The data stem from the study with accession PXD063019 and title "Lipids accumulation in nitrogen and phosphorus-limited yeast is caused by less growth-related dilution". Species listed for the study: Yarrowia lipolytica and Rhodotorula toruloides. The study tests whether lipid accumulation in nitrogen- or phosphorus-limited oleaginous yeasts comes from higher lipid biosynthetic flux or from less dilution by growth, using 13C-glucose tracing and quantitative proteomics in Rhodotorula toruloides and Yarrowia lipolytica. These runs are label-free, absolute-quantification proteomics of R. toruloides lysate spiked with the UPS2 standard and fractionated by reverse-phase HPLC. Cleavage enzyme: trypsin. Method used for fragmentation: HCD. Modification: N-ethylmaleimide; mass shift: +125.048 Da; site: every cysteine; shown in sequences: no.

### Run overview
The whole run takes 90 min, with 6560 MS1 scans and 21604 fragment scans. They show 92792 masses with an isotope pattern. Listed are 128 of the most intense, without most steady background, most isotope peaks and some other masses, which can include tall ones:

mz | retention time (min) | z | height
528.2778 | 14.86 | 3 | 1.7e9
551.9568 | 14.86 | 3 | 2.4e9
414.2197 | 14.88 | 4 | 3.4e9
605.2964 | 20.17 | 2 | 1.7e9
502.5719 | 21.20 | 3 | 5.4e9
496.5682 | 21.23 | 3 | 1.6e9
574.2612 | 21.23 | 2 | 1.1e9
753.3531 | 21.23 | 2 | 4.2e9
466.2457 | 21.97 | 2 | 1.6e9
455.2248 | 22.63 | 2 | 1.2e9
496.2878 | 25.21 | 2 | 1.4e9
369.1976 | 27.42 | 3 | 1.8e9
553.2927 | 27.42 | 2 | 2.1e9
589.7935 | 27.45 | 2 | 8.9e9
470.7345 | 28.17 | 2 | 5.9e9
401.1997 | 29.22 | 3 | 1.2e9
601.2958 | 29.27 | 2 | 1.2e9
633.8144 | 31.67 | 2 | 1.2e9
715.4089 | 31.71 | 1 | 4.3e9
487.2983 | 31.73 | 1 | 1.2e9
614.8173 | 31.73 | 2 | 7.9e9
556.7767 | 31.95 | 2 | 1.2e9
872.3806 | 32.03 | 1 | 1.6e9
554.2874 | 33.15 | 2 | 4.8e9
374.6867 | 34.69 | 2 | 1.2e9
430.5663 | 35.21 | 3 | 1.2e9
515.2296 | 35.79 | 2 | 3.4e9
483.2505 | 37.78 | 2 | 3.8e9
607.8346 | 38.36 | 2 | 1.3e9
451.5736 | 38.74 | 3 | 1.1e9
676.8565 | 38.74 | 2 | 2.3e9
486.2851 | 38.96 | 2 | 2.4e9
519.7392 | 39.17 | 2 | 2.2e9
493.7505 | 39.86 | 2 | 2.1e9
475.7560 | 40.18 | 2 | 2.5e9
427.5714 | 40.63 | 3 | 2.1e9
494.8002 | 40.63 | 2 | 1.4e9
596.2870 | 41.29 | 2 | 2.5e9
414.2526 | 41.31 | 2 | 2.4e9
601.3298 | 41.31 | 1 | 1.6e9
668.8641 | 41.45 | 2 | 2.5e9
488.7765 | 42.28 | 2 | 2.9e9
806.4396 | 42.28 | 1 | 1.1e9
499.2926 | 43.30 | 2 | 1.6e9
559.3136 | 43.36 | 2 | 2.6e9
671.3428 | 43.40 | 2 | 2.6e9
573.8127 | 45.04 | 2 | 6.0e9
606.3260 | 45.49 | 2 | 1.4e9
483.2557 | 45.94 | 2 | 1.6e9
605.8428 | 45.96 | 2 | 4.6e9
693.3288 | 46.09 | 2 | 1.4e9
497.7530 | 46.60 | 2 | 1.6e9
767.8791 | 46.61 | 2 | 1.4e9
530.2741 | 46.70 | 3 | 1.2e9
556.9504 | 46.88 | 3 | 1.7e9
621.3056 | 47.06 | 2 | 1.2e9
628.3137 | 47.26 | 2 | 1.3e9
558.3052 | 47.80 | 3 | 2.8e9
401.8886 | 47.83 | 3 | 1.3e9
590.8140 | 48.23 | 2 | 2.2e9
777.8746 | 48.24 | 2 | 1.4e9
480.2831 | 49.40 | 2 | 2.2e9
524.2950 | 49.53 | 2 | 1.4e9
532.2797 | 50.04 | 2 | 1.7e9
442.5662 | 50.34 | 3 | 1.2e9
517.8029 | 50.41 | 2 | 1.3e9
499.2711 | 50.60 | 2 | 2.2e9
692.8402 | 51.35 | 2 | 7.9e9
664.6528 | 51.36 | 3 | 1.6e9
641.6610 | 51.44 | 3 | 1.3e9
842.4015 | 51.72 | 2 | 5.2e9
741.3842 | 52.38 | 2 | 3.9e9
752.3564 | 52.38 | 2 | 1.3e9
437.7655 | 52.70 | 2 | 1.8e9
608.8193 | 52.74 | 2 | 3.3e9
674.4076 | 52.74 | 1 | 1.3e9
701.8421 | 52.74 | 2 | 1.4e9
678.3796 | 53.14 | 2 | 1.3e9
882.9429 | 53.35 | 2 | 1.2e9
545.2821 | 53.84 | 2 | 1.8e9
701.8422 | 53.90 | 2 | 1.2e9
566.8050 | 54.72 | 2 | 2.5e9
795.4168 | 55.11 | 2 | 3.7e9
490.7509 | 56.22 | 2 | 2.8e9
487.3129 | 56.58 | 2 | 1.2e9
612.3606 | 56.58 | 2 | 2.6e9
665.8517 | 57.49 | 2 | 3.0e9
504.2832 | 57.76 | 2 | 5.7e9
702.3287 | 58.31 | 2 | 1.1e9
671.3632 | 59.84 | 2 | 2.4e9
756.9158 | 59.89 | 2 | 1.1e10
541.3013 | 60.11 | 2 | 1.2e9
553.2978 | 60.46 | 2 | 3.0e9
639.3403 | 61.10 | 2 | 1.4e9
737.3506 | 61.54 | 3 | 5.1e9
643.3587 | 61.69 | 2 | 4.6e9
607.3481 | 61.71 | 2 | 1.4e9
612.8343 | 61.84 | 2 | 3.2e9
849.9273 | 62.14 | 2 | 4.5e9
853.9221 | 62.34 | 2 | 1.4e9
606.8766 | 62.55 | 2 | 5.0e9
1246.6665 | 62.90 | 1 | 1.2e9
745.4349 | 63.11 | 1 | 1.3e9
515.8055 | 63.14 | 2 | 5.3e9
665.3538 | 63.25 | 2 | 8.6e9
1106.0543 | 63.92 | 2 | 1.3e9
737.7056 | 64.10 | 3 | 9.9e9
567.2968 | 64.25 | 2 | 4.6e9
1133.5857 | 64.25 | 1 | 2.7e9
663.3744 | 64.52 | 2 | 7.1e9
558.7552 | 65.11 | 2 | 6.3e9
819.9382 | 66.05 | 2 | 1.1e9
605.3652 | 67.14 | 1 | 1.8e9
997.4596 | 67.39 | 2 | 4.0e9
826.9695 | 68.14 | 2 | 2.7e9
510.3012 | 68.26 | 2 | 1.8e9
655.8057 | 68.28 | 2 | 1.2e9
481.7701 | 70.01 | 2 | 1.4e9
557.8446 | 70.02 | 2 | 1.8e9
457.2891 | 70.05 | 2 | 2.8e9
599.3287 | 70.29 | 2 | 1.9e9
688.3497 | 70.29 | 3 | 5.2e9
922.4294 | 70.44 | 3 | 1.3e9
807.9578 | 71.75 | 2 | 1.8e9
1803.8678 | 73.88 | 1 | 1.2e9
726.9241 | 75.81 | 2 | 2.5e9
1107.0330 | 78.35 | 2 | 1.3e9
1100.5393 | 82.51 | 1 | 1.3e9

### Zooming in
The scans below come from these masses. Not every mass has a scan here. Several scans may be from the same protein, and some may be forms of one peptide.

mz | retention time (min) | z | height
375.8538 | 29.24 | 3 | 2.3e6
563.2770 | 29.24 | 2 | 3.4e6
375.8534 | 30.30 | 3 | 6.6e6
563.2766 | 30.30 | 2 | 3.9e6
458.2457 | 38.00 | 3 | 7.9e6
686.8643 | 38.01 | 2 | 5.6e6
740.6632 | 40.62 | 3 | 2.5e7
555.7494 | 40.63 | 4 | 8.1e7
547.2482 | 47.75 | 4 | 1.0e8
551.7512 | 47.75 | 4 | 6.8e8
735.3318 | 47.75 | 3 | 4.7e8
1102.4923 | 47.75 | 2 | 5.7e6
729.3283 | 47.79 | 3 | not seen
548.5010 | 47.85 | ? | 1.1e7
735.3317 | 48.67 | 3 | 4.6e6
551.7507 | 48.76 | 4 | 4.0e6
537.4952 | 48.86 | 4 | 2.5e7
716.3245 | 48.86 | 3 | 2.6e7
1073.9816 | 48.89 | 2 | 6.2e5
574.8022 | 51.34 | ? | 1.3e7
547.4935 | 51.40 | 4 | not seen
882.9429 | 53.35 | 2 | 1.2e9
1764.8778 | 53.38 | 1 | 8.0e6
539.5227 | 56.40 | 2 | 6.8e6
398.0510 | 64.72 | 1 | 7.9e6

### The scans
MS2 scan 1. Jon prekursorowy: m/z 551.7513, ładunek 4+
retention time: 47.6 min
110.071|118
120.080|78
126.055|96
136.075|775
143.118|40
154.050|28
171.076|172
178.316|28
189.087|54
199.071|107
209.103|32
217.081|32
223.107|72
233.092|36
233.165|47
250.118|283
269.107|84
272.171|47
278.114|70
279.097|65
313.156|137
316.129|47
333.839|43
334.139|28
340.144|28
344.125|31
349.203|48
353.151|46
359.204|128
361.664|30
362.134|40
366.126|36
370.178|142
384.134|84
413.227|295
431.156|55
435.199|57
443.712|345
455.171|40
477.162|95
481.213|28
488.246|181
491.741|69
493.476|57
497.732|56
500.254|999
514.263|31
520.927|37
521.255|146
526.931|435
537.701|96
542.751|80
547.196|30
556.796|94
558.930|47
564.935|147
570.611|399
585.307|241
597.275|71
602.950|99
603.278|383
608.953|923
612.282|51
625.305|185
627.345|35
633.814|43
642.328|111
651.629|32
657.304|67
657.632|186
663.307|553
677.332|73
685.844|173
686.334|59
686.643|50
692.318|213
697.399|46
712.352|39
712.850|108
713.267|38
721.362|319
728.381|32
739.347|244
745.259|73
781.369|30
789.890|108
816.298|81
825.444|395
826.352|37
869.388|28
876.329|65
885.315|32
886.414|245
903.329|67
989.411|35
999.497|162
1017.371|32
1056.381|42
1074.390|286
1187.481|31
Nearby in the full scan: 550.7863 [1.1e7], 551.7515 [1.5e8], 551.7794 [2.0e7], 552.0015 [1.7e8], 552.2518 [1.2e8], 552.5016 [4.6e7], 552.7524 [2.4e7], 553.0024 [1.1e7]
Peak labels: 272.171 y2 +PR | 359.204 y3 +S | 488.246 y4 +E | 625.305 y5 +H | 313.156 y5(2+) | 739.347 y6 +N | 370.178 y6(2+) | 886.414 y7 +F | 443.712 y7(2+) | 999.497 y8 +L | 500.254 y8(2+) | 333.839 y8(3+) | 556.796 y9(2+) +I | 585.307 y10(2+) +G | 642.328 y11(2+) +N | 685.844 y12(2+) +S | 721.362 y13(2+) +A | 789.890 y14(2+) +H | 526.931 y14(3+) | 570.611 y15(3+) +M | 608.953 y16(3+) +D | 663.307 y17(3+) +Y | 497.732 y17(4+) | 692.318 y18(3+) +S | 217.081 b2 +ES | 361.664 y6-17(2+) | 869.388 y7-17 | 435.199 y7-17(2+) | 491.741 y8-17(2+) | 633.814 y11-17(2+) | 677.332 y12-17(2+) | 712.352 y13-18(2+) | 712.850 y13-17(2+) | 199.071 b2-18 | 362.134 b3-18 | 477.162 b4-18 | 745.259 b6-18 | 816.298 b7-18 | 903.329 b8-18 | 1017.371 b9-18 | 1074.390 b10-18 | 537.701 b10-18(2+) | 1187.481 b11-18 | 189.087 a2 | 209.103 int(HA) | 269.107 int(MH) | 279.097 int(YD) | 340.144 int(MHA) | 384.134 int(DMH) | 455.171 int(DMHA) | 547.196 int(YDMH) | 110.071 immonium H | 120.080 immonium F | 136.075 immonium Y
Sequence: ESYDMHASNGILFNHESPR
Conf.: 99%

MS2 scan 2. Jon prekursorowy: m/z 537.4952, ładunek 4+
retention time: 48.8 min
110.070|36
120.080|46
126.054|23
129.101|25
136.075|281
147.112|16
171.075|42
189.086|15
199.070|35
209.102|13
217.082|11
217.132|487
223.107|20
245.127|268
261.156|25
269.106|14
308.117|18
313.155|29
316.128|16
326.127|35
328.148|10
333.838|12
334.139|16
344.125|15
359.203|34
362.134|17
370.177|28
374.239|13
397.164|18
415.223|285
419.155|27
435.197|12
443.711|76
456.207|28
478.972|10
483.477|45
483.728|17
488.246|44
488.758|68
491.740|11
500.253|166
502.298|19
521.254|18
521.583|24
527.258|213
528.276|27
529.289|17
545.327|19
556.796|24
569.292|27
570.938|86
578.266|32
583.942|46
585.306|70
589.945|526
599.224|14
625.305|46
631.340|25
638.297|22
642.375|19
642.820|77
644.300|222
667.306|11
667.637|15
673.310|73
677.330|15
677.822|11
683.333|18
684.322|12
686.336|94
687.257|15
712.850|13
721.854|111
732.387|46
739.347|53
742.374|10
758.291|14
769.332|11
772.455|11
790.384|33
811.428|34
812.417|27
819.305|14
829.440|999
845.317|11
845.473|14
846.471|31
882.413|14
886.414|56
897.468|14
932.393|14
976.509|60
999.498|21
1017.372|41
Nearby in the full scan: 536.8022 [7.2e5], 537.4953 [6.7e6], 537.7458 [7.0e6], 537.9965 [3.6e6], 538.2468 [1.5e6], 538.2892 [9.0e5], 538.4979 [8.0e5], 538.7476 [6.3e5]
Peak labels: 359.203 y3 +SPR | 488.246 y4 +E | 625.305 y5 +H | 313.155 y5(2+) | 739.347 y6 +N | 370.177 y6(2+) | 886.414 y7 +F | 443.711 y7(2+) | 999.498 y8 +L | 500.253 y8(2+) | 333.838 y8(3+) | 556.796 y9(2+) +I | 585.306 y10(2+) +G | 642.820 y11(2+) +N(+0.98) | 686.336 y12(2+) +S | 721.854 y13(2+) +A | 790.384 y14(2+) +H | 527.258 y14(3+) | 570.938 y15(3+) +M | 589.945 y16(3+) +G | 644.300 y17(3+) +Y | 483.477 y17(4+) | 673.310 y18(3+) +S | 217.082 b2 +ES | 435.197 y7-17(2+) | 491.740 y8-17(2+) | 677.330 y12-18(2+) | 677.822 y12-17(2+) | 712.850 y13-18(2+) | 199.070 b2-18 | 362.134 b3-18 | 419.155 b4-18 | 687.257 b6-18 | 758.291 b7-18 | 845.317 b8-18 | 1017.372 b10-18 | 189.086 a2 | 209.102 int(HA) | 269.106 int(MH) | 326.127 int(GMH) | 397.164 int(GMHA) | 110.070 immonium H | 120.080 immonium F | 136.075 immonium Y | 483.728 y17(4+) 13C
Sequence: ESYGMHASN(+0.98)GILFNHESPR
Conf.: 99%

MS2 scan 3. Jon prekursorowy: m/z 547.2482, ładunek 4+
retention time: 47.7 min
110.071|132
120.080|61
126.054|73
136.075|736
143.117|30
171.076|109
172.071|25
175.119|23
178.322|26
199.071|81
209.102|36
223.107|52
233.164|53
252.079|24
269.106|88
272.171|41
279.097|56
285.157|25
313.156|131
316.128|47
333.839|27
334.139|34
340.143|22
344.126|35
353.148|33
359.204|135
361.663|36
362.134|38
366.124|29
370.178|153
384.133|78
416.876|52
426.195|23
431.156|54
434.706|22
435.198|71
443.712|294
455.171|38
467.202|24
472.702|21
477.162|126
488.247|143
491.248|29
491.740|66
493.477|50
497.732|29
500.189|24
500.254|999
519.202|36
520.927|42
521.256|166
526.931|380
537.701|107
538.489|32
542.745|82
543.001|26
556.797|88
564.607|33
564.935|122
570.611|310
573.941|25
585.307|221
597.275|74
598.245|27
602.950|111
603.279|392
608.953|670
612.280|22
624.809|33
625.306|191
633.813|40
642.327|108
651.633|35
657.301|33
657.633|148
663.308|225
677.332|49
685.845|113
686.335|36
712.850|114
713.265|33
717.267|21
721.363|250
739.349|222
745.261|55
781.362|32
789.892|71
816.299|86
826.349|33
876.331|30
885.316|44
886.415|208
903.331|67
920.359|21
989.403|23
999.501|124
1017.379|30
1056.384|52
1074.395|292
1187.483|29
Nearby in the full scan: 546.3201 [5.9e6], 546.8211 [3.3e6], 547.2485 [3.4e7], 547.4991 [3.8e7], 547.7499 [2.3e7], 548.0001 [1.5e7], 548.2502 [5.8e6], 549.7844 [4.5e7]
Against scan 1, the neutral mass is about 18.01 Da lighter. Shared peaks include that scan's y12(2+), y13(2+), y14(2+), y14(3+), y15(3+), y16(3+), y17(3+) and y17(4+). Moved by the same mass: scan 1's b2 to 199.071.
Peak labels: 175.119 y1 +R | 272.171 y2 +P | 359.204 y3 +S | 488.247 y4 +E | 625.306 y5 +H | 313.156 y5(2+) | 739.349 y6 +N | 370.178 y6(2+) | 886.415 y7 +F | 443.712 y7(2+) | 999.501 y8 +L | 500.254 y8(2+) | 333.839 y8(3+) | 556.797 y9(2+) +I | 585.307 y10(2+) +G | 642.327 y11(2+) +N | 685.845 y12(2+) +S | 721.363 y13(2+) +A | 789.892 y14(2+) +H | 526.931 y14(3+) | 570.611 y15(3+) +M | 608.953 y16(3+) +D | 663.308 y17(3+) +Y | 497.732 y17(4+) | 199.071 b2 +(-18.01)-ES | 362.134 b3 +Y | 477.162 b4 +D | 745.261 b6 +MH | 816.299 b7 +A | 903.331 b8 +S | 1017.379 b9 +N | 1074.395 b10 +G | 537.701 b10(2+) | 1187.483 b11 +I | 361.663 y6-17(2+) | 434.706 y7-18(2+) | 435.198 y7-17(2+) | 491.248 y8-18(2+) | 491.740 y8-17(2+) | 633.813 y11-17(2+) | 677.332 y12-17(2+) | 712.850 y13-17(2+) | 344.126 b3-18 | 885.316 b8-18 | 500.189 b9-18(2+) | 1056.384 b10-18 | 171.076 a2 | 334.139 a3 | 717.267 a6 | 542.745 parent-18(4+) | 172.071 int(NG) | 209.102 int(HA) | 269.106 int(MH) | 279.097 int(YD) | 285.157 int(NGI) | 340.143 int(MHA) | 384.133 int(DMH) | 455.171 int(DMHA) | 110.071 immonium H | 120.080 immonium F | 136.075 immonium Y | 543.001 parent-18(4+) 13C
Sequence: (-18.01)-ESYDMHASNGILFNHESPR
Conf.: 70%

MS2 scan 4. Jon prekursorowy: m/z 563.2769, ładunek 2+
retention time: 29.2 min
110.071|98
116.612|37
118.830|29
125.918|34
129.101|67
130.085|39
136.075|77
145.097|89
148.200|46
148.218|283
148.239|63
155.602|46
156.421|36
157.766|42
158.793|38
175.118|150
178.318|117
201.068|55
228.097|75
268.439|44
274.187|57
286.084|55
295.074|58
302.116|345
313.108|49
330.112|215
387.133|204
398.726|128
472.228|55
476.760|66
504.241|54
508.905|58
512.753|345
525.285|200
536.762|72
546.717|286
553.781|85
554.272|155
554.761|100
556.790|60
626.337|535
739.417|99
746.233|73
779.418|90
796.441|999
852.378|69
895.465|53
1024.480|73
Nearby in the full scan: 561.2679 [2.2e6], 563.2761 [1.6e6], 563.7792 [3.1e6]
Peak labels: 175.118 y1 +R | 274.187 y2 +V | 525.285 y4 +NH | 626.337 y5 +T | 739.417 y6 +L | 796.441 y7 +G | 398.726 y7(2+) | 512.753 y8(2+) +C | 330.112 b2 +TC | 387.133 b3 +G | 779.418 y7-17 | 504.241 y8-17(2+) | 302.116 a2 | 554.272 parent-18(2+) | 554.761 parent-17(2+) | 286.084 int(CG) | 110.071 immonium H
Sequence: TCGLTNHVR
Conf.: 99%

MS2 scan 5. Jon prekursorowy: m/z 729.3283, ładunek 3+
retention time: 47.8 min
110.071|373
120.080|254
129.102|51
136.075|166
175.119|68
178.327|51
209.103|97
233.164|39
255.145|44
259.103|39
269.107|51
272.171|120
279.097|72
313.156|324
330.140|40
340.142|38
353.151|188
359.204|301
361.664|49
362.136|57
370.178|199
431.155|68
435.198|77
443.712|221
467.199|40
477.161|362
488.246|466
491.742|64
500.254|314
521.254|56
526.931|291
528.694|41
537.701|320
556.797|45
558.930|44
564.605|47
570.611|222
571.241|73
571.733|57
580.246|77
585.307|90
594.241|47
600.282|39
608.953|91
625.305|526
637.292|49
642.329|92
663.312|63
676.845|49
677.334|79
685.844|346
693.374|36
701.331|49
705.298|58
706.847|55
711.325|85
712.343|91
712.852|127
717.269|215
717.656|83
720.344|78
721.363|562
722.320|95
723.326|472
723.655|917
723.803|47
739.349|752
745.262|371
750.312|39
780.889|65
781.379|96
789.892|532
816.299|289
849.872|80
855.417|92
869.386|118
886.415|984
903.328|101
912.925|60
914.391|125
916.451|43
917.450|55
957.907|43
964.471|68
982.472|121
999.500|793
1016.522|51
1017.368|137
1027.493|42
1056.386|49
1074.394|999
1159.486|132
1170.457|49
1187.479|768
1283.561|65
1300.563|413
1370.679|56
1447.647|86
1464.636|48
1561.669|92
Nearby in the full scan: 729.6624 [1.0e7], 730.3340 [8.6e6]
Compared with scan 1, this peptide measures about 18.01 Da lighter. Shared peaks include scan 1's y9(2+), y10(2+), y11(2+), y12(2+), y13(2+), y14(2+), y16(3+) and y17(3+).
Peak labels: 175.119 y1 +R | 272.171 y2 +P | 359.204 y3 +S | 488.246 y4 +E | 625.305 y5 +H | 313.156 y5(2+) | 739.349 y6 +N | 370.178 y6(2+) | 886.415 y7 +F | 443.712 y7(2+) | 999.500 y8 +L | 500.254 y8(2+) | 556.797 y9(2+) +I | 585.307 y10(2+) +G | 642.329 y11(2+) +N | 1370.679 y12 +S | 685.844 y12(2+) | 721.363 y13(2+) +A | 789.892 y14(2+) +H | 855.417 y15(2+) +M | 912.925 y16(2+) +D | 608.953 y16(3+) | 663.312 y17(3+) +Y | 362.136 b3 +(-18.01)-ESY | 477.161 b4 +D | 745.262 b6 +MH | 816.299 b7 +A | 903.328 b8 +S | 1017.368 b9 +N | 1074.394 b10 +G | 537.701 b10(2+) | 1187.479 b11 +I | 594.241 b11(2+) | 1300.563 b12 +L | 1561.669 b14 +FN | 849.872 b15(2+) +H | 914.391 b16(2+) +E | 957.907 b17(2+) +S | 255.145 y2-17 | 722.320 y6-17 | 361.664 y6-17(2+) | 869.386 y7-17 | 435.198 y7-17(2+) | 982.472 y8-17 | 491.742 y8-17(2+) | 676.845 y12-18(2+) | 677.334 y12-17(2+) | 712.852 y13-17(2+) | 780.889 y14-18(2+) | 781.379 y14-17(2+) | 1056.386 b10-18 | 528.694 b10-18(2+) | 1170.457 b11-17 | 717.269 a6 | 1159.486 a11 | 723.326 parent-18(3+) | 723.655 parent-17(3+) | 209.103 int(HA) | 259.103 int(SNG) | 269.107 int(MH) | 279.097 int(YD) | 330.140 int(ASNG) | 340.142 int(MHA) | 110.071 immonium H | 120.080 immonium F | 136.075 immonium Y
Sequence: (-18.01)-ESYDMHASNGILFNHESPR
Conf.: 70%

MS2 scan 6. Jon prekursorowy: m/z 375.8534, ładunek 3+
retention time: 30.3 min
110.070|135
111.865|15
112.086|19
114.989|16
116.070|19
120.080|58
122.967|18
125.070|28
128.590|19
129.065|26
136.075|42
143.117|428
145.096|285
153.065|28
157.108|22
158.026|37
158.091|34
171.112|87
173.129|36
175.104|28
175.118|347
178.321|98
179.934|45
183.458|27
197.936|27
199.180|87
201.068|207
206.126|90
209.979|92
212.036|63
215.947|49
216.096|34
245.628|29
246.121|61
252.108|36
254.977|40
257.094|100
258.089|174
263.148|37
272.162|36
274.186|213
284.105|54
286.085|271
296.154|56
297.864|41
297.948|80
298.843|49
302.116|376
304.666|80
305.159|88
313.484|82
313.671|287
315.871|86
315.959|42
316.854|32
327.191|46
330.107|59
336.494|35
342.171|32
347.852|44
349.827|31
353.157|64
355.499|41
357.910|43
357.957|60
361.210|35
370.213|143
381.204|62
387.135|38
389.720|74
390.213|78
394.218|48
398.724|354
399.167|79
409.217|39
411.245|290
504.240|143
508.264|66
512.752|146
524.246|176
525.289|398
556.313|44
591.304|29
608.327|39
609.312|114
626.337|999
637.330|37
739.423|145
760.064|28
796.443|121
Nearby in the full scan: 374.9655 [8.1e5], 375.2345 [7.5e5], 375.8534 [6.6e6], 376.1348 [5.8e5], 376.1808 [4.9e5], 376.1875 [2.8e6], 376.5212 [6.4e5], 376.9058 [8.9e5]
Same neutral mass as scan 4, in a different charge state. Recurring here: scan 4's y1, y2, y4, y5, y6, y7, y7(2+) and y8(2+).
Peak labels: 175.118 y1 +R | 274.186 y2 +V | 411.245 y3 +H | 206.126 y3(2+) | 525.289 y4 +N | 263.148 y4(2+) | 626.337 y5 +T | 313.671 y5(2+) | 739.423 y6 +L | 370.213 y6(2+) | 796.443 y7 +G | 398.724 y7(2+) | 512.752 y8(2+) +C | 342.171 y8(3+) | 330.107 b2 +TC | 387.135 b3 +G | 157.108 y1-18 | 158.091 y1-17 | 394.218 y3-17 | 508.264 y4-17 | 608.327 y5-18 | 609.312 y5-17 | 304.666 y5-18(2+) | 305.159 y5-17(2+) | 361.210 y6-18(2+) | 389.720 y7-18(2+) | 390.213 y7-17(2+) | 504.240 y8-17(2+) | 302.116 a2 | 143.117 int(GL-28) | 171.112 int(GL) | 216.096 int(TN) | 252.108 int(NH) | 258.089 int(CG-28) | 272.162 int(GLT) | 286.085 int(CG) | 353.157 int(TNH) | 399.167 int(CGL) | 110.070 immonium H | 112.086 immonium R-17
Sequence: TCGLTNHVR
Conf.: 99%

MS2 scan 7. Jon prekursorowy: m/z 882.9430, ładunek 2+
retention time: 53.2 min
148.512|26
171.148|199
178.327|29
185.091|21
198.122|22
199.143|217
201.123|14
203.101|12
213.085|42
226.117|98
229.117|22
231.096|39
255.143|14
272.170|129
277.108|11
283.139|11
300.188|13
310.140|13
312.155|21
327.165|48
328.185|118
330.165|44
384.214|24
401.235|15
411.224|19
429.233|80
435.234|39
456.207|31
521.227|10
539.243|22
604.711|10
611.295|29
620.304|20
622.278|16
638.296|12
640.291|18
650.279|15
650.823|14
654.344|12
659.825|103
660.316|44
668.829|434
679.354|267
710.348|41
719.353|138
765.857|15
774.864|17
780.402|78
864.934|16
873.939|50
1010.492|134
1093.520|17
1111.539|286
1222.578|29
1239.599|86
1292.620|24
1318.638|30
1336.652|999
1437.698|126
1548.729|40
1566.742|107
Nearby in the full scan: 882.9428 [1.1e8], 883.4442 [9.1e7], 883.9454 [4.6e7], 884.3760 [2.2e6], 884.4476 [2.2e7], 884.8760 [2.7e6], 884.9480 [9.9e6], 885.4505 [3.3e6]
Peak labels: 272.170 y2 +PR | 435.234 y3 +Y | 679.354 y5 +PF | 780.402 y6 +T | 1010.492 y8 +ET | 1111.539 y9 +T | 1239.599 y10 +Q | 620.304 y10(2+) | 1336.652 y11 +P | 668.829 y11(2+) | 1437.698 y12 +T | 719.353 y12(2+) | 1566.742 y13 +E | 199.143 b2 +VV | 328.185 b3 +E | 429.233 b4 +T | 654.344 b6 +PQ | 255.143 y2-17 | 1093.520 y9-18 | 1222.578 y10-17 | 611.295 y10-18(2+) | 1318.638 y11-18 | 659.825 y11-18(2+) | 660.316 y11-17(2+) | 710.348 y12-18(2+) | 1548.729 y13-18 | 774.864 y13-18(2+) | 411.224 b4-18 | 171.148 a2 | 300.188 a3 | 873.939 parent-18(2+) | 185.091 int(TT-18) | 198.122 int(PQ-28) | 201.123 int(VE-28) | 203.101 int(TT) | 213.085 int(ET-18) | 226.117 int(PQ) | 229.117 int(VE) | 231.096 int(ET) | 312.155 int(VET-18) | 327.165 int(TPQ) | 330.165 int(VET) | 456.207 int(ETPQ)
Sequence: VVETPQTETTPFYPR
Conf.: 99%

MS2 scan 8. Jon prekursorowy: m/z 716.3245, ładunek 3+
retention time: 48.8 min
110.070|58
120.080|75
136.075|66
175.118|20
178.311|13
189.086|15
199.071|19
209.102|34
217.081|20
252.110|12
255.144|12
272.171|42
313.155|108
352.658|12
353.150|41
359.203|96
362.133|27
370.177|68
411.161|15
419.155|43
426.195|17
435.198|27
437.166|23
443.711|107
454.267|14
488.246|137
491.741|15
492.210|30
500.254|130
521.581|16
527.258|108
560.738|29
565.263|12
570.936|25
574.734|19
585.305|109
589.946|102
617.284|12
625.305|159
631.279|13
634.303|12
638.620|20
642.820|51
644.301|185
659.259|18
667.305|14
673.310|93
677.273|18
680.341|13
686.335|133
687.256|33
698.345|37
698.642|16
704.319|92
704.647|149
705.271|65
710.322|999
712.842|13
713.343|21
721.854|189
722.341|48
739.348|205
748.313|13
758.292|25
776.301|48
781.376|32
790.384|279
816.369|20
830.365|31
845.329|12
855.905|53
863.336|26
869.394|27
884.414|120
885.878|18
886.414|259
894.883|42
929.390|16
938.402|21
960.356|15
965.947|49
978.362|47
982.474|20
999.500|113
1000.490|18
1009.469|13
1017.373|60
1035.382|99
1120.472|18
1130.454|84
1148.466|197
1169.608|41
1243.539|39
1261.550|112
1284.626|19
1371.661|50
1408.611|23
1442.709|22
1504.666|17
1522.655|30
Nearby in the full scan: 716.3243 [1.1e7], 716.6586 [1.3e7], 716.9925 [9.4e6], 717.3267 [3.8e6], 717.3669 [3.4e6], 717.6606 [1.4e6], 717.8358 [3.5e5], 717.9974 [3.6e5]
The same neutral mass as scan 2, at another charge and at about the same time. Shared peaks include that scan's y10(2+), y11(2+), y12(2+), y13(2+), y14(2+), y16(3+), y17(3+) and y18(3+).
Peak labels: 175.118 y1 +R | 272.171 y2 +P | 359.203 y3 +S | 488.246 y4 +E | 625.305 y5 +H | 313.155 y5(2+) | 739.348 y6 +N | 370.177 y6(2+) | 886.414 y7 +F | 443.711 y7(2+) | 999.500 y8 +L | 500.254 y8(2+) | 1169.608 y10 +GI | 585.305 y10(2+) | 1284.626 y11 +N(+0.98) | 642.820 y11(2+) | 1371.661 y12 +S | 686.335 y12(2+) | 1442.709 y13 +A | 721.854 y13(2+) | 790.384 y14(2+) +H | 855.905 y15(2+) +M | 884.414 y16(2+) +G | 589.946 y16(3+) | 965.947 y17(2+) +Y | 644.301 y17(3+) | 1009.469 y18(2+) +S | 673.310 y18(3+) | 217.081 b2 +ES | 437.166 b4 +YG | 705.271 b6 +MH | 776.301 b7 +A | 863.336 b8 +S | 978.362 b9 +N(+0.98) | 1035.382 b10 +G | 1148.466 b11 +I | 574.734 b11(2+) | 1261.550 b12 +L | 631.279 b12(2+) | 1408.611 b13 +F | 1522.655 b14 +N | 830.365 b15(2+) +H | 894.883 b16(2+) +E | 938.402 b17(2+) +S | 255.144 y2-17 | 869.394 y7-17 | 435.198 y7-17(2+) | 982.474 y8-17 | 491.741 y8-17(2+) | 634.303 y11-17(2+) | 712.842 y13-18(2+) | 713.343 y13-17(2+) | 781.376 y14-18(2+) | 199.071 b2-18 | 362.133 b3-18 | 419.155 b4-18 | 687.256 b6-18 | 758.292 b7-18 | 845.329 b8-18 | 960.356 b9-18 | 1017.373 b10-18 | 1130.454 b11-18 | 1243.539 b12-18 | 885.878 b16-18(2+) | 929.390 b17-18(2+) | 189.086 a2 | 677.273 a6 | 1120.472 a11 | 710.322 parent-18(3+) | 209.102 int(HA) | 252.110 int(NH) | 411.161 int(HASN(+0.98)) | 110.070 immonium H | 120.080 immonium F | 136.075 immonium Y
Sequence: ESYGMHASN(+0.98)GILFNHESPR
Conf.: 99%

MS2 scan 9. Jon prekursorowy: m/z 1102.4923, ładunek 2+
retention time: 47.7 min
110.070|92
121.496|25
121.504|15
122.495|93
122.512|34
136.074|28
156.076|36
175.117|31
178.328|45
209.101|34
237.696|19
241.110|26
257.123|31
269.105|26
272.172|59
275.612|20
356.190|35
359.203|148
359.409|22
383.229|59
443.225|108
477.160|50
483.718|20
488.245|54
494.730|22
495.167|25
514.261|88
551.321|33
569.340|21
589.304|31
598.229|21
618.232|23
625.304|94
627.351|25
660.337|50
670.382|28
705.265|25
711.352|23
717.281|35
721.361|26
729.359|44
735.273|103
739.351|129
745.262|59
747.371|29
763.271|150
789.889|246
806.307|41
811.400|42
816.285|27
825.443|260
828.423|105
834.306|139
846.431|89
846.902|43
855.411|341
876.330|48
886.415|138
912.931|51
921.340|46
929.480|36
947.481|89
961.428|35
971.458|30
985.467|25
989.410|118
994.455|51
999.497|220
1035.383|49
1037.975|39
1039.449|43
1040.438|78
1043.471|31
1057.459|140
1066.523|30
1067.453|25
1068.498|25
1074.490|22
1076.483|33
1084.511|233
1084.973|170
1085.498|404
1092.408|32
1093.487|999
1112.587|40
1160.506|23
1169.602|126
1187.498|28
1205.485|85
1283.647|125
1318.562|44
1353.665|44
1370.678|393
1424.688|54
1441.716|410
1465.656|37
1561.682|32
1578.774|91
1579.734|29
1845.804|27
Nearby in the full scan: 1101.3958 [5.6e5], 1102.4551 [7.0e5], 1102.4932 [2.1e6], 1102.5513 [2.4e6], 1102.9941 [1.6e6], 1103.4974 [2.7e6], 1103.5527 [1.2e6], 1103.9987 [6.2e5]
Same neutral mass as scan 1, at another charge and at about the same time. Shared peaks include that scan's y3, y4, y5, y6, y7, y8, y13(2+) and y14(2+).
Peak labels: 175.117 y1 +R | 272.172 y2 +P | 359.203 y3 +S | 488.245 y4 +E | 625.304 y5 +H | 739.351 y6 +N | 886.415 y7 +F | 999.497 y8 +L | 1112.587 y9 +I | 1169.602 y10 +G | 1283.647 y11 +N | 1370.678 y12 +S | 1441.716 y13 +A | 721.361 y13(2+) | 1578.774 y14 +H | 789.889 y14(2+) | 855.411 y15(2+) +M | 912.931 y16(2+) +D | 994.455 y17(2+) +Y | 1037.975 y18(2+) +S | 495.167 b4 | 763.271 b6 +MH | 834.306 b7 +A | 921.340 b8 +S | 1035.383 b9 +N | 1092.408 b10 +G | 1205.485 b11 +I | 1318.562 b12 +L | 1353.665 y12-17 | 1424.688 y13-17 | 846.902 y15-17(2+) | 477.160 b4-18 | 745.262 b6-18 | 1561.682 b14-18 | 735.273 a6 | 806.307 a7 | 1093.487 parent-18(2+) | 209.101 int(HA) | 241.110 int(MH-28) | 269.105 int(MH) | 110.070 immonium H | 136.074 immonium Y
Sequence: ESYDMHASNGILFNHESPR
Conf.: 99%

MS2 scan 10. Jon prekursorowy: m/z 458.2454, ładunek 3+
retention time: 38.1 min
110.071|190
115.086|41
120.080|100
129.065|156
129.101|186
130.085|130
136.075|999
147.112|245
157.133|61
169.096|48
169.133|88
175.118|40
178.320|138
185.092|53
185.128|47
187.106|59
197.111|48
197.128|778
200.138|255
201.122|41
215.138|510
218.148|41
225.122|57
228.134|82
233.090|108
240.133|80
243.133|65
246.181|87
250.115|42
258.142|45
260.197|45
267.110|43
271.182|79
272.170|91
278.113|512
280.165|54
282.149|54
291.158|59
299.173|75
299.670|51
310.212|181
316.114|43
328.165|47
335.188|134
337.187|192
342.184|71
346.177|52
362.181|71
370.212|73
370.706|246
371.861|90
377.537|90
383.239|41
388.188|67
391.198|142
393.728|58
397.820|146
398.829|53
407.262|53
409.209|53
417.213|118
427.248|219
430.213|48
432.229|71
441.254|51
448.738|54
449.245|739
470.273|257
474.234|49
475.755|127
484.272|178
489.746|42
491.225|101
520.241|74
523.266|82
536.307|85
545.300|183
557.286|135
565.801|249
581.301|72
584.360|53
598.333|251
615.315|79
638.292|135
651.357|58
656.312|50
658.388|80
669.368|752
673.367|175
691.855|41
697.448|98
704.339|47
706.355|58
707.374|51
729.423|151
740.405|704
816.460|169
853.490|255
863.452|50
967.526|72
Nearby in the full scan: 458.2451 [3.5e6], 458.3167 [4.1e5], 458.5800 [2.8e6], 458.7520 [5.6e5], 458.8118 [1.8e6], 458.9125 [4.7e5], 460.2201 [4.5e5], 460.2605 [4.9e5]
Peak labels: 147.112 y1 +K | 246.181 y2 +V | 383.239 y3 +H | 470.273 y4 +S | 598.333 y5 +Q | 299.670 y5(2+) | 669.368 y6 +A | 335.188 y6(2+) | 740.405 y7 +A | 370.706 y7(2+) | 853.490 y8 +L | 427.248 y8(2+) | 967.526 y9 +N | 484.272 y9(2+) | 565.801 y10(2+) +Y | 377.537 y10(3+) | 243.133 b2 +EI | 520.241 b4 +YN | 129.101 y1-18 | 130.085 y1-17 | 581.301 y5-17 | 291.158 y5-17(2+) | 651.357 y6-18 | 475.755 y9-17(2+) | 557.286 y10-17(2+) | 225.122 b2-18 | 388.188 b3-18 | 615.315 b5-18 | 215.138 a2 | 157.133 int(LA-28) | 185.128 int(LA) | 200.138 int(NL-28) | 228.134 int(NL) | 278.113 int(YN) | 299.173 int(NLA) | 391.198 int(IYN) | 110.071 immonium H | 136.075 immonium Y
Sequence: EIYNLAAQSHVK
Conf.: 99%

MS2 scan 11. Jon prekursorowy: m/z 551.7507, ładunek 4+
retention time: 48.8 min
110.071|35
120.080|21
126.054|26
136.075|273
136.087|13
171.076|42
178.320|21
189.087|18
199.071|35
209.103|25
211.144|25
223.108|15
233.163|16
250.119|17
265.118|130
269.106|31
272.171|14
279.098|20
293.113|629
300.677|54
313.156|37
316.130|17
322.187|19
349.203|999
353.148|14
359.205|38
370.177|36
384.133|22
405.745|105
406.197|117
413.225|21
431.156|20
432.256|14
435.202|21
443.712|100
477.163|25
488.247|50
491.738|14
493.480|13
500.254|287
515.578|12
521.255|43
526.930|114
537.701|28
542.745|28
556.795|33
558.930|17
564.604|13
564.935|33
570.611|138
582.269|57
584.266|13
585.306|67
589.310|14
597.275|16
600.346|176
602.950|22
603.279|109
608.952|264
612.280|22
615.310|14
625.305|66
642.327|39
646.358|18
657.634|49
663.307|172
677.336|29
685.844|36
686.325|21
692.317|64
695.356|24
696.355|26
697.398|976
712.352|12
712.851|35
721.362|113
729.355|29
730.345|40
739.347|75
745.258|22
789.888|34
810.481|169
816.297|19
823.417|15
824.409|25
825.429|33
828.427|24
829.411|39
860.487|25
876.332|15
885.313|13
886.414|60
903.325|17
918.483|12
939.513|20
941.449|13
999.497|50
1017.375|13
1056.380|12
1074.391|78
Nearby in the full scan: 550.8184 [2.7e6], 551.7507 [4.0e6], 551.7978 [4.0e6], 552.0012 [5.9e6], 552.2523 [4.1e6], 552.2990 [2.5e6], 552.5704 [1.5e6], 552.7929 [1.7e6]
The same precursor as scan 1. Recurring here: scan 1's y12(2+), y13(2+), y14(2+), y14(3+), y15(3+), y16(3+), y17(3+) and y18(3+).
Peak labels: 272.171 y2 +PR | 359.205 y3 +S | 488.247 y4 +E | 625.305 y5 +H | 313.156 y5(2+) | 739.347 y6 +N | 370.177 y6(2+) | 886.414 y7 +F | 443.712 y7(2+) | 999.497 y8 +L | 500.254 y8(2+) | 556.795 y9(2+) +I | 585.306 y10(2+) +G | 642.327 y11(2+) +N | 685.844 y12(2+) +S | 721.362 y13(2+) +A | 789.888 y14(2+) +H | 526.930 y14(3+) | 570.611 y15(3+) +M | 608.952 y16(3+) +D | 663.307 y17(3+) +Y | 692.317 y18(3+) +S | 435.202 y7-17(2+) | 491.738 y8-17(2+) | 677.336 y12-17(2+) | 712.352 y13-18(2+) | 712.851 y13-17(2+) | 199.071 b2-18 | 477.163 b4-18 | 745.258 b6-18 | 816.297 b7-18 | 903.325 b8-18 | 1017.375 b9-18 | 1074.391 b10-18 | 537.701 b10-18(2+) | 189.087 a2 | 384.133 int(DMH) | 110.071 immonium H | 120.080 immonium F | 136.075 immonium Y
Sequence: ESYDMHASNGILFNHESPR
Conf.: 99%

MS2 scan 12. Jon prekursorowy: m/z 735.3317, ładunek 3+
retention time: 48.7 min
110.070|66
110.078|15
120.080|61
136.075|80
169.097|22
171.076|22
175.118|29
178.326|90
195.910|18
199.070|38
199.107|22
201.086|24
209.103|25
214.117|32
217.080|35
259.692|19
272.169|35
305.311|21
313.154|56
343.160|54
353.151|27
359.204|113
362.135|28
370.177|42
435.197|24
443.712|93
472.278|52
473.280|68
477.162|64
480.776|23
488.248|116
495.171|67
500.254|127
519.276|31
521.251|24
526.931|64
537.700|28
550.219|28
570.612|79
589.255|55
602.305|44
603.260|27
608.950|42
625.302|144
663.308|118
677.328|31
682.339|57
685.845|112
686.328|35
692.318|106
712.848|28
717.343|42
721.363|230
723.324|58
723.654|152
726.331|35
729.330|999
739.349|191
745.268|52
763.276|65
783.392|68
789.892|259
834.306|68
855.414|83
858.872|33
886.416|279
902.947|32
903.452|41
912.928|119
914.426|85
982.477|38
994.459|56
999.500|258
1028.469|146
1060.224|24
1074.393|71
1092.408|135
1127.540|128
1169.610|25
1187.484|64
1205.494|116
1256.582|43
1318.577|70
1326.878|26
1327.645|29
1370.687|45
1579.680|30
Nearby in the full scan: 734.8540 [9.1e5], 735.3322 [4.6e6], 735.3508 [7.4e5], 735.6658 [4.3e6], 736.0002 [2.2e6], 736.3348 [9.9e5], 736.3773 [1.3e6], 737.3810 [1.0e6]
The same neutral mass as scan 11, in a different charge state and at about the same time. The peaks in common include scan 11's y8, y8(2+), y12(2+), y13(2+), y14(2+), y16(3+), y17(3+) and y18(3+).
Peak labels: 175.118 y1 +R | 272.169 y2 +P | 359.204 y3 +S | 488.248 y4 +E | 625.302 y5 +H | 313.154 y5(2+) | 739.349 y6 +N | 370.177 y6(2+) | 886.416 y7 +F | 443.712 y7(2+) | 999.500 y8 +L | 500.254 y8(2+) | 1169.610 y10 +GI | 1370.687 y12 +SN | 685.845 y12(2+) | 721.363 y13(2+) +A | 789.892 y14(2+) +H | 855.414 y15(2+) +M | 912.928 y16(2+) +D | 608.950 y16(3+) | 994.459 y17(2+) +Y | 663.308 y17(3+) | 692.318 y18(3+) +S | 217.080 b2 +ES | 495.171 b4 +YD | 763.276 b6 +MH | 834.306 b7 +A | 1092.408 b10 +SNG | 1205.494 b11 +I | 1318.577 b12 +L | 1579.680 b14 +FN | 858.872 b15(2+) +H | 435.197 y7-17(2+) | 982.477 y8-17 | 677.328 y12-17(2+) | 712.848 y13-17(2+) | 199.070 b2-18 | 362.135 b3-18 | 477.162 b4-18 | 745.268 b6-18 | 1074.393 b10-18 | 537.700 b10-18(2+) | 1187.484 b11-18 | 729.330 parent-18(3+) | 209.103 int(HA) | 110.070 immonium H | 120.080 immonium F | 136.075 immonium Y
Sequence: ESYDMHASNGILFNHESPR
Conf.: 99%

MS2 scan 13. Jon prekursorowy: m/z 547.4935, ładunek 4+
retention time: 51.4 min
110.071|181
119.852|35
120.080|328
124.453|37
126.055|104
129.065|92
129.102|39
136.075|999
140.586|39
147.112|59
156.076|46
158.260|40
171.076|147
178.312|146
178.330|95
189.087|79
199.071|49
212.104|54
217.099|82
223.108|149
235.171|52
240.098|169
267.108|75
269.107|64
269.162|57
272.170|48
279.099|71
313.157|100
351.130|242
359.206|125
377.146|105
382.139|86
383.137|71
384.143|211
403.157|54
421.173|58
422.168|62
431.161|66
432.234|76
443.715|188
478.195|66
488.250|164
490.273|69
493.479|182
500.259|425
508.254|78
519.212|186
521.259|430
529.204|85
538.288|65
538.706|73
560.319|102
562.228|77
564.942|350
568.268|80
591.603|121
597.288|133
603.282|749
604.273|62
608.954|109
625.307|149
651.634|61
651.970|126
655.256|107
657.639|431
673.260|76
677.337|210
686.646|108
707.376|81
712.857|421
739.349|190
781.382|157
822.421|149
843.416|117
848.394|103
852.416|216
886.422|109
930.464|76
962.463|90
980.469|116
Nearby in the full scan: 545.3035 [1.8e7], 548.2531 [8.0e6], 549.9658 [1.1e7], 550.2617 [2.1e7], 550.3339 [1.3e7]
Relative to scan 9, the neutral mass is about 17.03 Da lighter. Shared peaks include scan 9's y2, y3, y4, y5, y6 and y7. Shifted by that mass, divided by the ion's charge: scan 9's y13(2+) to 712.857, y14(2+) to 781.382.
Peak labels: 272.170 y2 +PR | 359.206 y3 +S | 488.250 y4 +E | 625.307 y5 +H | 313.157 y5(2+) | 739.349 y6 +N | 886.422 y7 +F | 443.715 y7(2+) | 500.259 y8(2+) +L | 677.337 y12(2+) | 712.857 y13(2+) +A | 781.382 y14(2+) +H | 521.259 y14(3+) | 564.942 y15(3+) +M | 603.282 y16(3+) +D | 657.639 y17(3+) +Y | 493.479 y17(4+) | 686.646 y18(3+) +S | 382.139 b6(2+) | 199.071 b2-18 | 189.087 a2 | 267.108 int(HE) | 269.107 int(MH) | 279.099 int(YD) | 110.071 immonium H | 120.080 immonium F | 136.075 immonium Y
Sequence: ESYDMHASN(-17.03)GILFNHESPR
Conf.: 70%

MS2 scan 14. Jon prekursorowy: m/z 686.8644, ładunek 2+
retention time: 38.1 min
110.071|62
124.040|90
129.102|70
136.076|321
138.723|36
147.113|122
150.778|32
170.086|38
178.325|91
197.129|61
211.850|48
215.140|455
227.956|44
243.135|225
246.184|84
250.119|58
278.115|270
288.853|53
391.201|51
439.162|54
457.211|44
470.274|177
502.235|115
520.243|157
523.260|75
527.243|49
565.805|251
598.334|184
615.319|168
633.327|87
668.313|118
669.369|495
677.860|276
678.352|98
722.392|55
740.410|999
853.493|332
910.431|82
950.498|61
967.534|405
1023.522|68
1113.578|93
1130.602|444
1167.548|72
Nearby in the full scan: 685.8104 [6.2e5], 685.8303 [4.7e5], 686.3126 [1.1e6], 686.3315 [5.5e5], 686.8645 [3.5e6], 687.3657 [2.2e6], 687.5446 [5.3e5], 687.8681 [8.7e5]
The same neutral mass as scan 10, at another charge and at about the same time. The peaks in common include scan 10's y2, y4, y5, y6, y7, y8, y9 and y10(2+).
Peak labels: 147.113 y1 +K | 246.184 y2 +V | 470.274 y4 +SH | 598.334 y5 +Q | 669.369 y6 +A | 740.410 y7 +A | 853.493 y8 +L | 967.534 y9 +N | 1130.602 y10 +Y | 565.805 y10(2+) | 243.135 b2 +EI | 520.243 b4 +YN | 633.327 b5 +L | 129.102 y1-18 | 722.392 y7-18 | 1113.578 y10-17 | 502.235 b4-18 | 615.319 b5-18 | 215.140 a2 | 677.860 parent-18(2+) | 678.352 parent-17(2+) | 250.119 int(YN-28) | 278.115 int(YN) | 391.201 int(IYN) | 110.071 immonium H | 136.076 immonium Y
Sequence: EIYNLAAQSHVK
Conf.: 99%

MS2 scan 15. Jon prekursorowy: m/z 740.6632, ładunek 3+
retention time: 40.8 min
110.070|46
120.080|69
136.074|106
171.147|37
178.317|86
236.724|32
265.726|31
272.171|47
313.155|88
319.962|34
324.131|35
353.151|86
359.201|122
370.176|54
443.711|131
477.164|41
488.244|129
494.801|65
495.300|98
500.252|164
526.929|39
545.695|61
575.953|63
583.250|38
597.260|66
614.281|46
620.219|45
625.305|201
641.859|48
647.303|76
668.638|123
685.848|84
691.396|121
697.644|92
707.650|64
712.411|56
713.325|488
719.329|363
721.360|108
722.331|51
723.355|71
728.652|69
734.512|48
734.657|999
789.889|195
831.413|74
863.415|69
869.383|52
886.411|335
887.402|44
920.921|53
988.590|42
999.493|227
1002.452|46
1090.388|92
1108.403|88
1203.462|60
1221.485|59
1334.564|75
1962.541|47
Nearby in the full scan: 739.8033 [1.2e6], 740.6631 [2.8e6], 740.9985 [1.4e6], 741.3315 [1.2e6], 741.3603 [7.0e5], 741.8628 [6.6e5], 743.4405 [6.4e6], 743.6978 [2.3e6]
Relative to scan 1, this peptide measures about 15.99 Da heavier. Recurring here: scan 1's y6(2+), y7, y7(2+), y8, y8(2+), y12(2+), y13(2+) and y14(2+). Moved by the same mass, divided by the ion's charge: that scan's y16(3+) to 614.281, y17(3+) to 668.638, y18(3+) to 697.644.
Peak labels: 272.171 y2 +PR | 359.201 y3 +S | 488.244 y4 +E | 625.305 y5 +H | 313.155 y5(2+) | 370.176 y6(2+) +N | 886.411 y7 +F | 443.711 y7(2+) | 999.493 y8 +L | 500.252 y8(2+) | 685.848 y12(2+) | 721.360 y13(2+) +A | 789.889 y14(2+) +H | 863.415 y15(2+) +M(+15.99) | 920.921 y16(2+) +D | 614.281 y16(3+) | 1002.452 y17(2+) +Y | 668.638 y17(3+) | 697.644 y18(3+) +S | 1108.403 b10 | 1221.485 b11 +I | 1334.564 b12 +L | 869.383 y7-17 | 831.413 y15-64(2+) | 477.164 b4-18 | 1090.388 b10-18 | 545.695 b10-18(2+) | 1203.462 b11-18 | 719.329 parent-64(3+) | 734.657 parent-18(3+) | 110.070 immonium H | 120.080 immonium F | 136.074 immonium Y
Sequence: ESYDM(+15.99)HASNGILFNHESPR
Conf.: 99%

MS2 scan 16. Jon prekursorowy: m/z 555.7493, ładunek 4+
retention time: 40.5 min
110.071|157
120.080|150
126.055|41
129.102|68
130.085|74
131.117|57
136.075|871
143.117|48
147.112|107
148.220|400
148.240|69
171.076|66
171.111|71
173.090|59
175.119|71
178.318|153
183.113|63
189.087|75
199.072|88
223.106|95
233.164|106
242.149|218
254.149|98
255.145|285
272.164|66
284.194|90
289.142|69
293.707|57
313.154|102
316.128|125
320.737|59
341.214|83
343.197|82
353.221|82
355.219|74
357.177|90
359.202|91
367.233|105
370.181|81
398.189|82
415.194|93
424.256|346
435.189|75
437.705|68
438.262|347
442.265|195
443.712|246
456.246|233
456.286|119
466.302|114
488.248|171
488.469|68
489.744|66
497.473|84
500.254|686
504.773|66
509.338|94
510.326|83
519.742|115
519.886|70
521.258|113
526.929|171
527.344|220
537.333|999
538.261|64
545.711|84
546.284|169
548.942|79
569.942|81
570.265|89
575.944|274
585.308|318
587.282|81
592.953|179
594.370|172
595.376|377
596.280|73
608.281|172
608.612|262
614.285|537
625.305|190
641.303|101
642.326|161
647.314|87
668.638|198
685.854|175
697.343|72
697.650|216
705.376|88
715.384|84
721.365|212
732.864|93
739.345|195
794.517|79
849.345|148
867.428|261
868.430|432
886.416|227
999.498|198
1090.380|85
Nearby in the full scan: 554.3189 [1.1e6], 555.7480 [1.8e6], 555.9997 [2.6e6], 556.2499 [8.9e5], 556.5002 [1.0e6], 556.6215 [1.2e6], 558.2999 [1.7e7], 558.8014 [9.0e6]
Same neutral mass as scan 15, in a different charge state and at about the same time. The peaks in common include that scan's y7(2+), y8, y8(2+), y12(2+), y13(2+), y16(3+), y17(3+) and y18(3+).
Peak labels: 175.119 y1 +R | 359.202 y3 +SP | 488.248 y4 +E | 625.305 y5 +H | 313.154 y5(2+) | 739.345 y6 +N | 370.181 y6(2+) | 886.416 y7 +F | 443.712 y7(2+) | 999.498 y8 +L | 500.254 y8(2+) | 585.308 y10(2+) +GI | 642.326 y11(2+) +N | 685.854 y12(2+) +S | 721.365 y13(2+) +A | 526.929 y14(3+) +H | 575.944 y15(3+) +M(+15.99) | 614.285 y16(3+) +D | 668.638 y17(3+) +Y | 697.650 y18(3+) +S | 255.145 y2-17 | 608.281 y5-17 | 199.072 b2-18 | 1090.380 b10-18 | 189.087 a2 | 143.117 int(GI-28) | 171.111 int(GI) | 110.071 immonium H | 120.080 immonium F | 136.075 immonium Y
Sequence: ESYDM(+15.99)HASNGILFNHESPR
Conf.: 99%

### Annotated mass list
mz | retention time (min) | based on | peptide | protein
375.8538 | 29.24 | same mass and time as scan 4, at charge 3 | TCGLTNHVR | a variant or close relative of GDP-mannose 4,6 dehydratase (A0A2S9ZYL1)
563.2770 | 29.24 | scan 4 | TCGLTNHVR | a variant or close relative of GDP-mannose 4,6 dehydratase (A0A2S9ZYL1)
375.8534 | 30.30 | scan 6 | TCGLTNHVR | a variant or close relative of GDP-mannose 4,6 dehydratase (A0A2S9ZYL1)
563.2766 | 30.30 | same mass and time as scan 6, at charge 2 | TCGLTNHVR | a variant or close relative of GDP-mannose 4,6 dehydratase (A0A2S9ZYL1)
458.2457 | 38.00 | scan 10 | EIYNLAAQSHVK | GDP-mannose 4,6 dehydratase (A0A2S9ZYL1)
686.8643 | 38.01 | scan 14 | EIYNLAAQSHVK | GDP-mannose 4,6 dehydratase (A0A2S9ZYL1)
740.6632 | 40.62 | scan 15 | ESYDM(+15.99)HASNGILFNHESPR | GDP-mannose 4,6 dehydratase (A0A2S9ZYL1)
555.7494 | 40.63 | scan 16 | ESYDM(+15.99)HASNGILFNHESPR | GDP-mannose 4,6 dehydratase (A0A2S9ZYL1)
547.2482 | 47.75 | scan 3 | (-18.01)-ESYDMHASNGILFNHESPR (uncertain) | GDP-mannose 4,6 dehydratase (A0A2S9ZYL1), if the peptide is right
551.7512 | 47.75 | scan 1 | ESYDMHASNGILFNHESPR | GDP-mannose 4,6 dehydratase (A0A2S9ZYL1)
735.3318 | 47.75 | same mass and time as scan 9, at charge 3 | ESYDMHASNGILFNHESPR | GDP-mannose 4,6 dehydratase (A0A2S9ZYL1)
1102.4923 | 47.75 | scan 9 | ESYDMHASNGILFNHESPR | GDP-mannose 4,6 dehydratase (A0A2S9ZYL1)
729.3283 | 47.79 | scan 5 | (-18.01)-ESYDMHASNGILFNHESPR (uncertain) | GDP-mannose 4,6 dehydratase (A0A2S9ZYL1), if the peptide is right
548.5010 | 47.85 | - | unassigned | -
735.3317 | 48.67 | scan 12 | ESYDMHASNGILFNHESPR | GDP-mannose 4,6 dehydratase (A0A2S9ZYL1)
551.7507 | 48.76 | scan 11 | ESYDMHASNGILFNHESPR | GDP-mannose 4,6 dehydratase (A0A2S9ZYL1)
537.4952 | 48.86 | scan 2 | ESYGMHASN(+0.98)GILFNHESPR | a variant or close relative of GDP-mannose 4,6 dehydratase (A0A2S9ZYL1)
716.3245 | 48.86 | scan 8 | ESYGMHASN(+0.98)GILFNHESPR | a variant or close relative of GDP-mannose 4,6 dehydratase (A0A2S9ZYL1)
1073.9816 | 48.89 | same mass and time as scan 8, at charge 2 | ESYGMHASN(+0.98)GILFNHESPR | a variant or close relative of GDP-mannose 4,6 dehydratase (A0A2S9ZYL1)
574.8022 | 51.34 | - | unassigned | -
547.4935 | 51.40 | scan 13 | ESYDMHASN(-17.03)GILFNHESPR (uncertain) | GDP-mannose 4,6 dehydratase (A0A2S9ZYL1), if the peptide is right
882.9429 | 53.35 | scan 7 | VVETPQTETTPFYPR | a variant or close relative of GDP-mannose 4,6 dehydratase (A0A2S9ZYL1)
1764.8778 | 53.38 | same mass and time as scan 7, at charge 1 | VVETPQTETTPFYPR | a variant or close relative of GDP-mannose 4,6 dehydratase (A0A2S9ZYL1)
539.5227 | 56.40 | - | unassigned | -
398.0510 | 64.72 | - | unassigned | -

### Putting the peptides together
- Scans 1, 2, 4, 6, 7, 8, 9, 10, 11, 12, 14, 15 and 16: 5 peptides of GDP-mannose 4,6 dehydratase (AAT19DRAFT_10989, A0A2S9ZYL1) or of its close relatives. Scans 3, 5 and 13 may belong here too.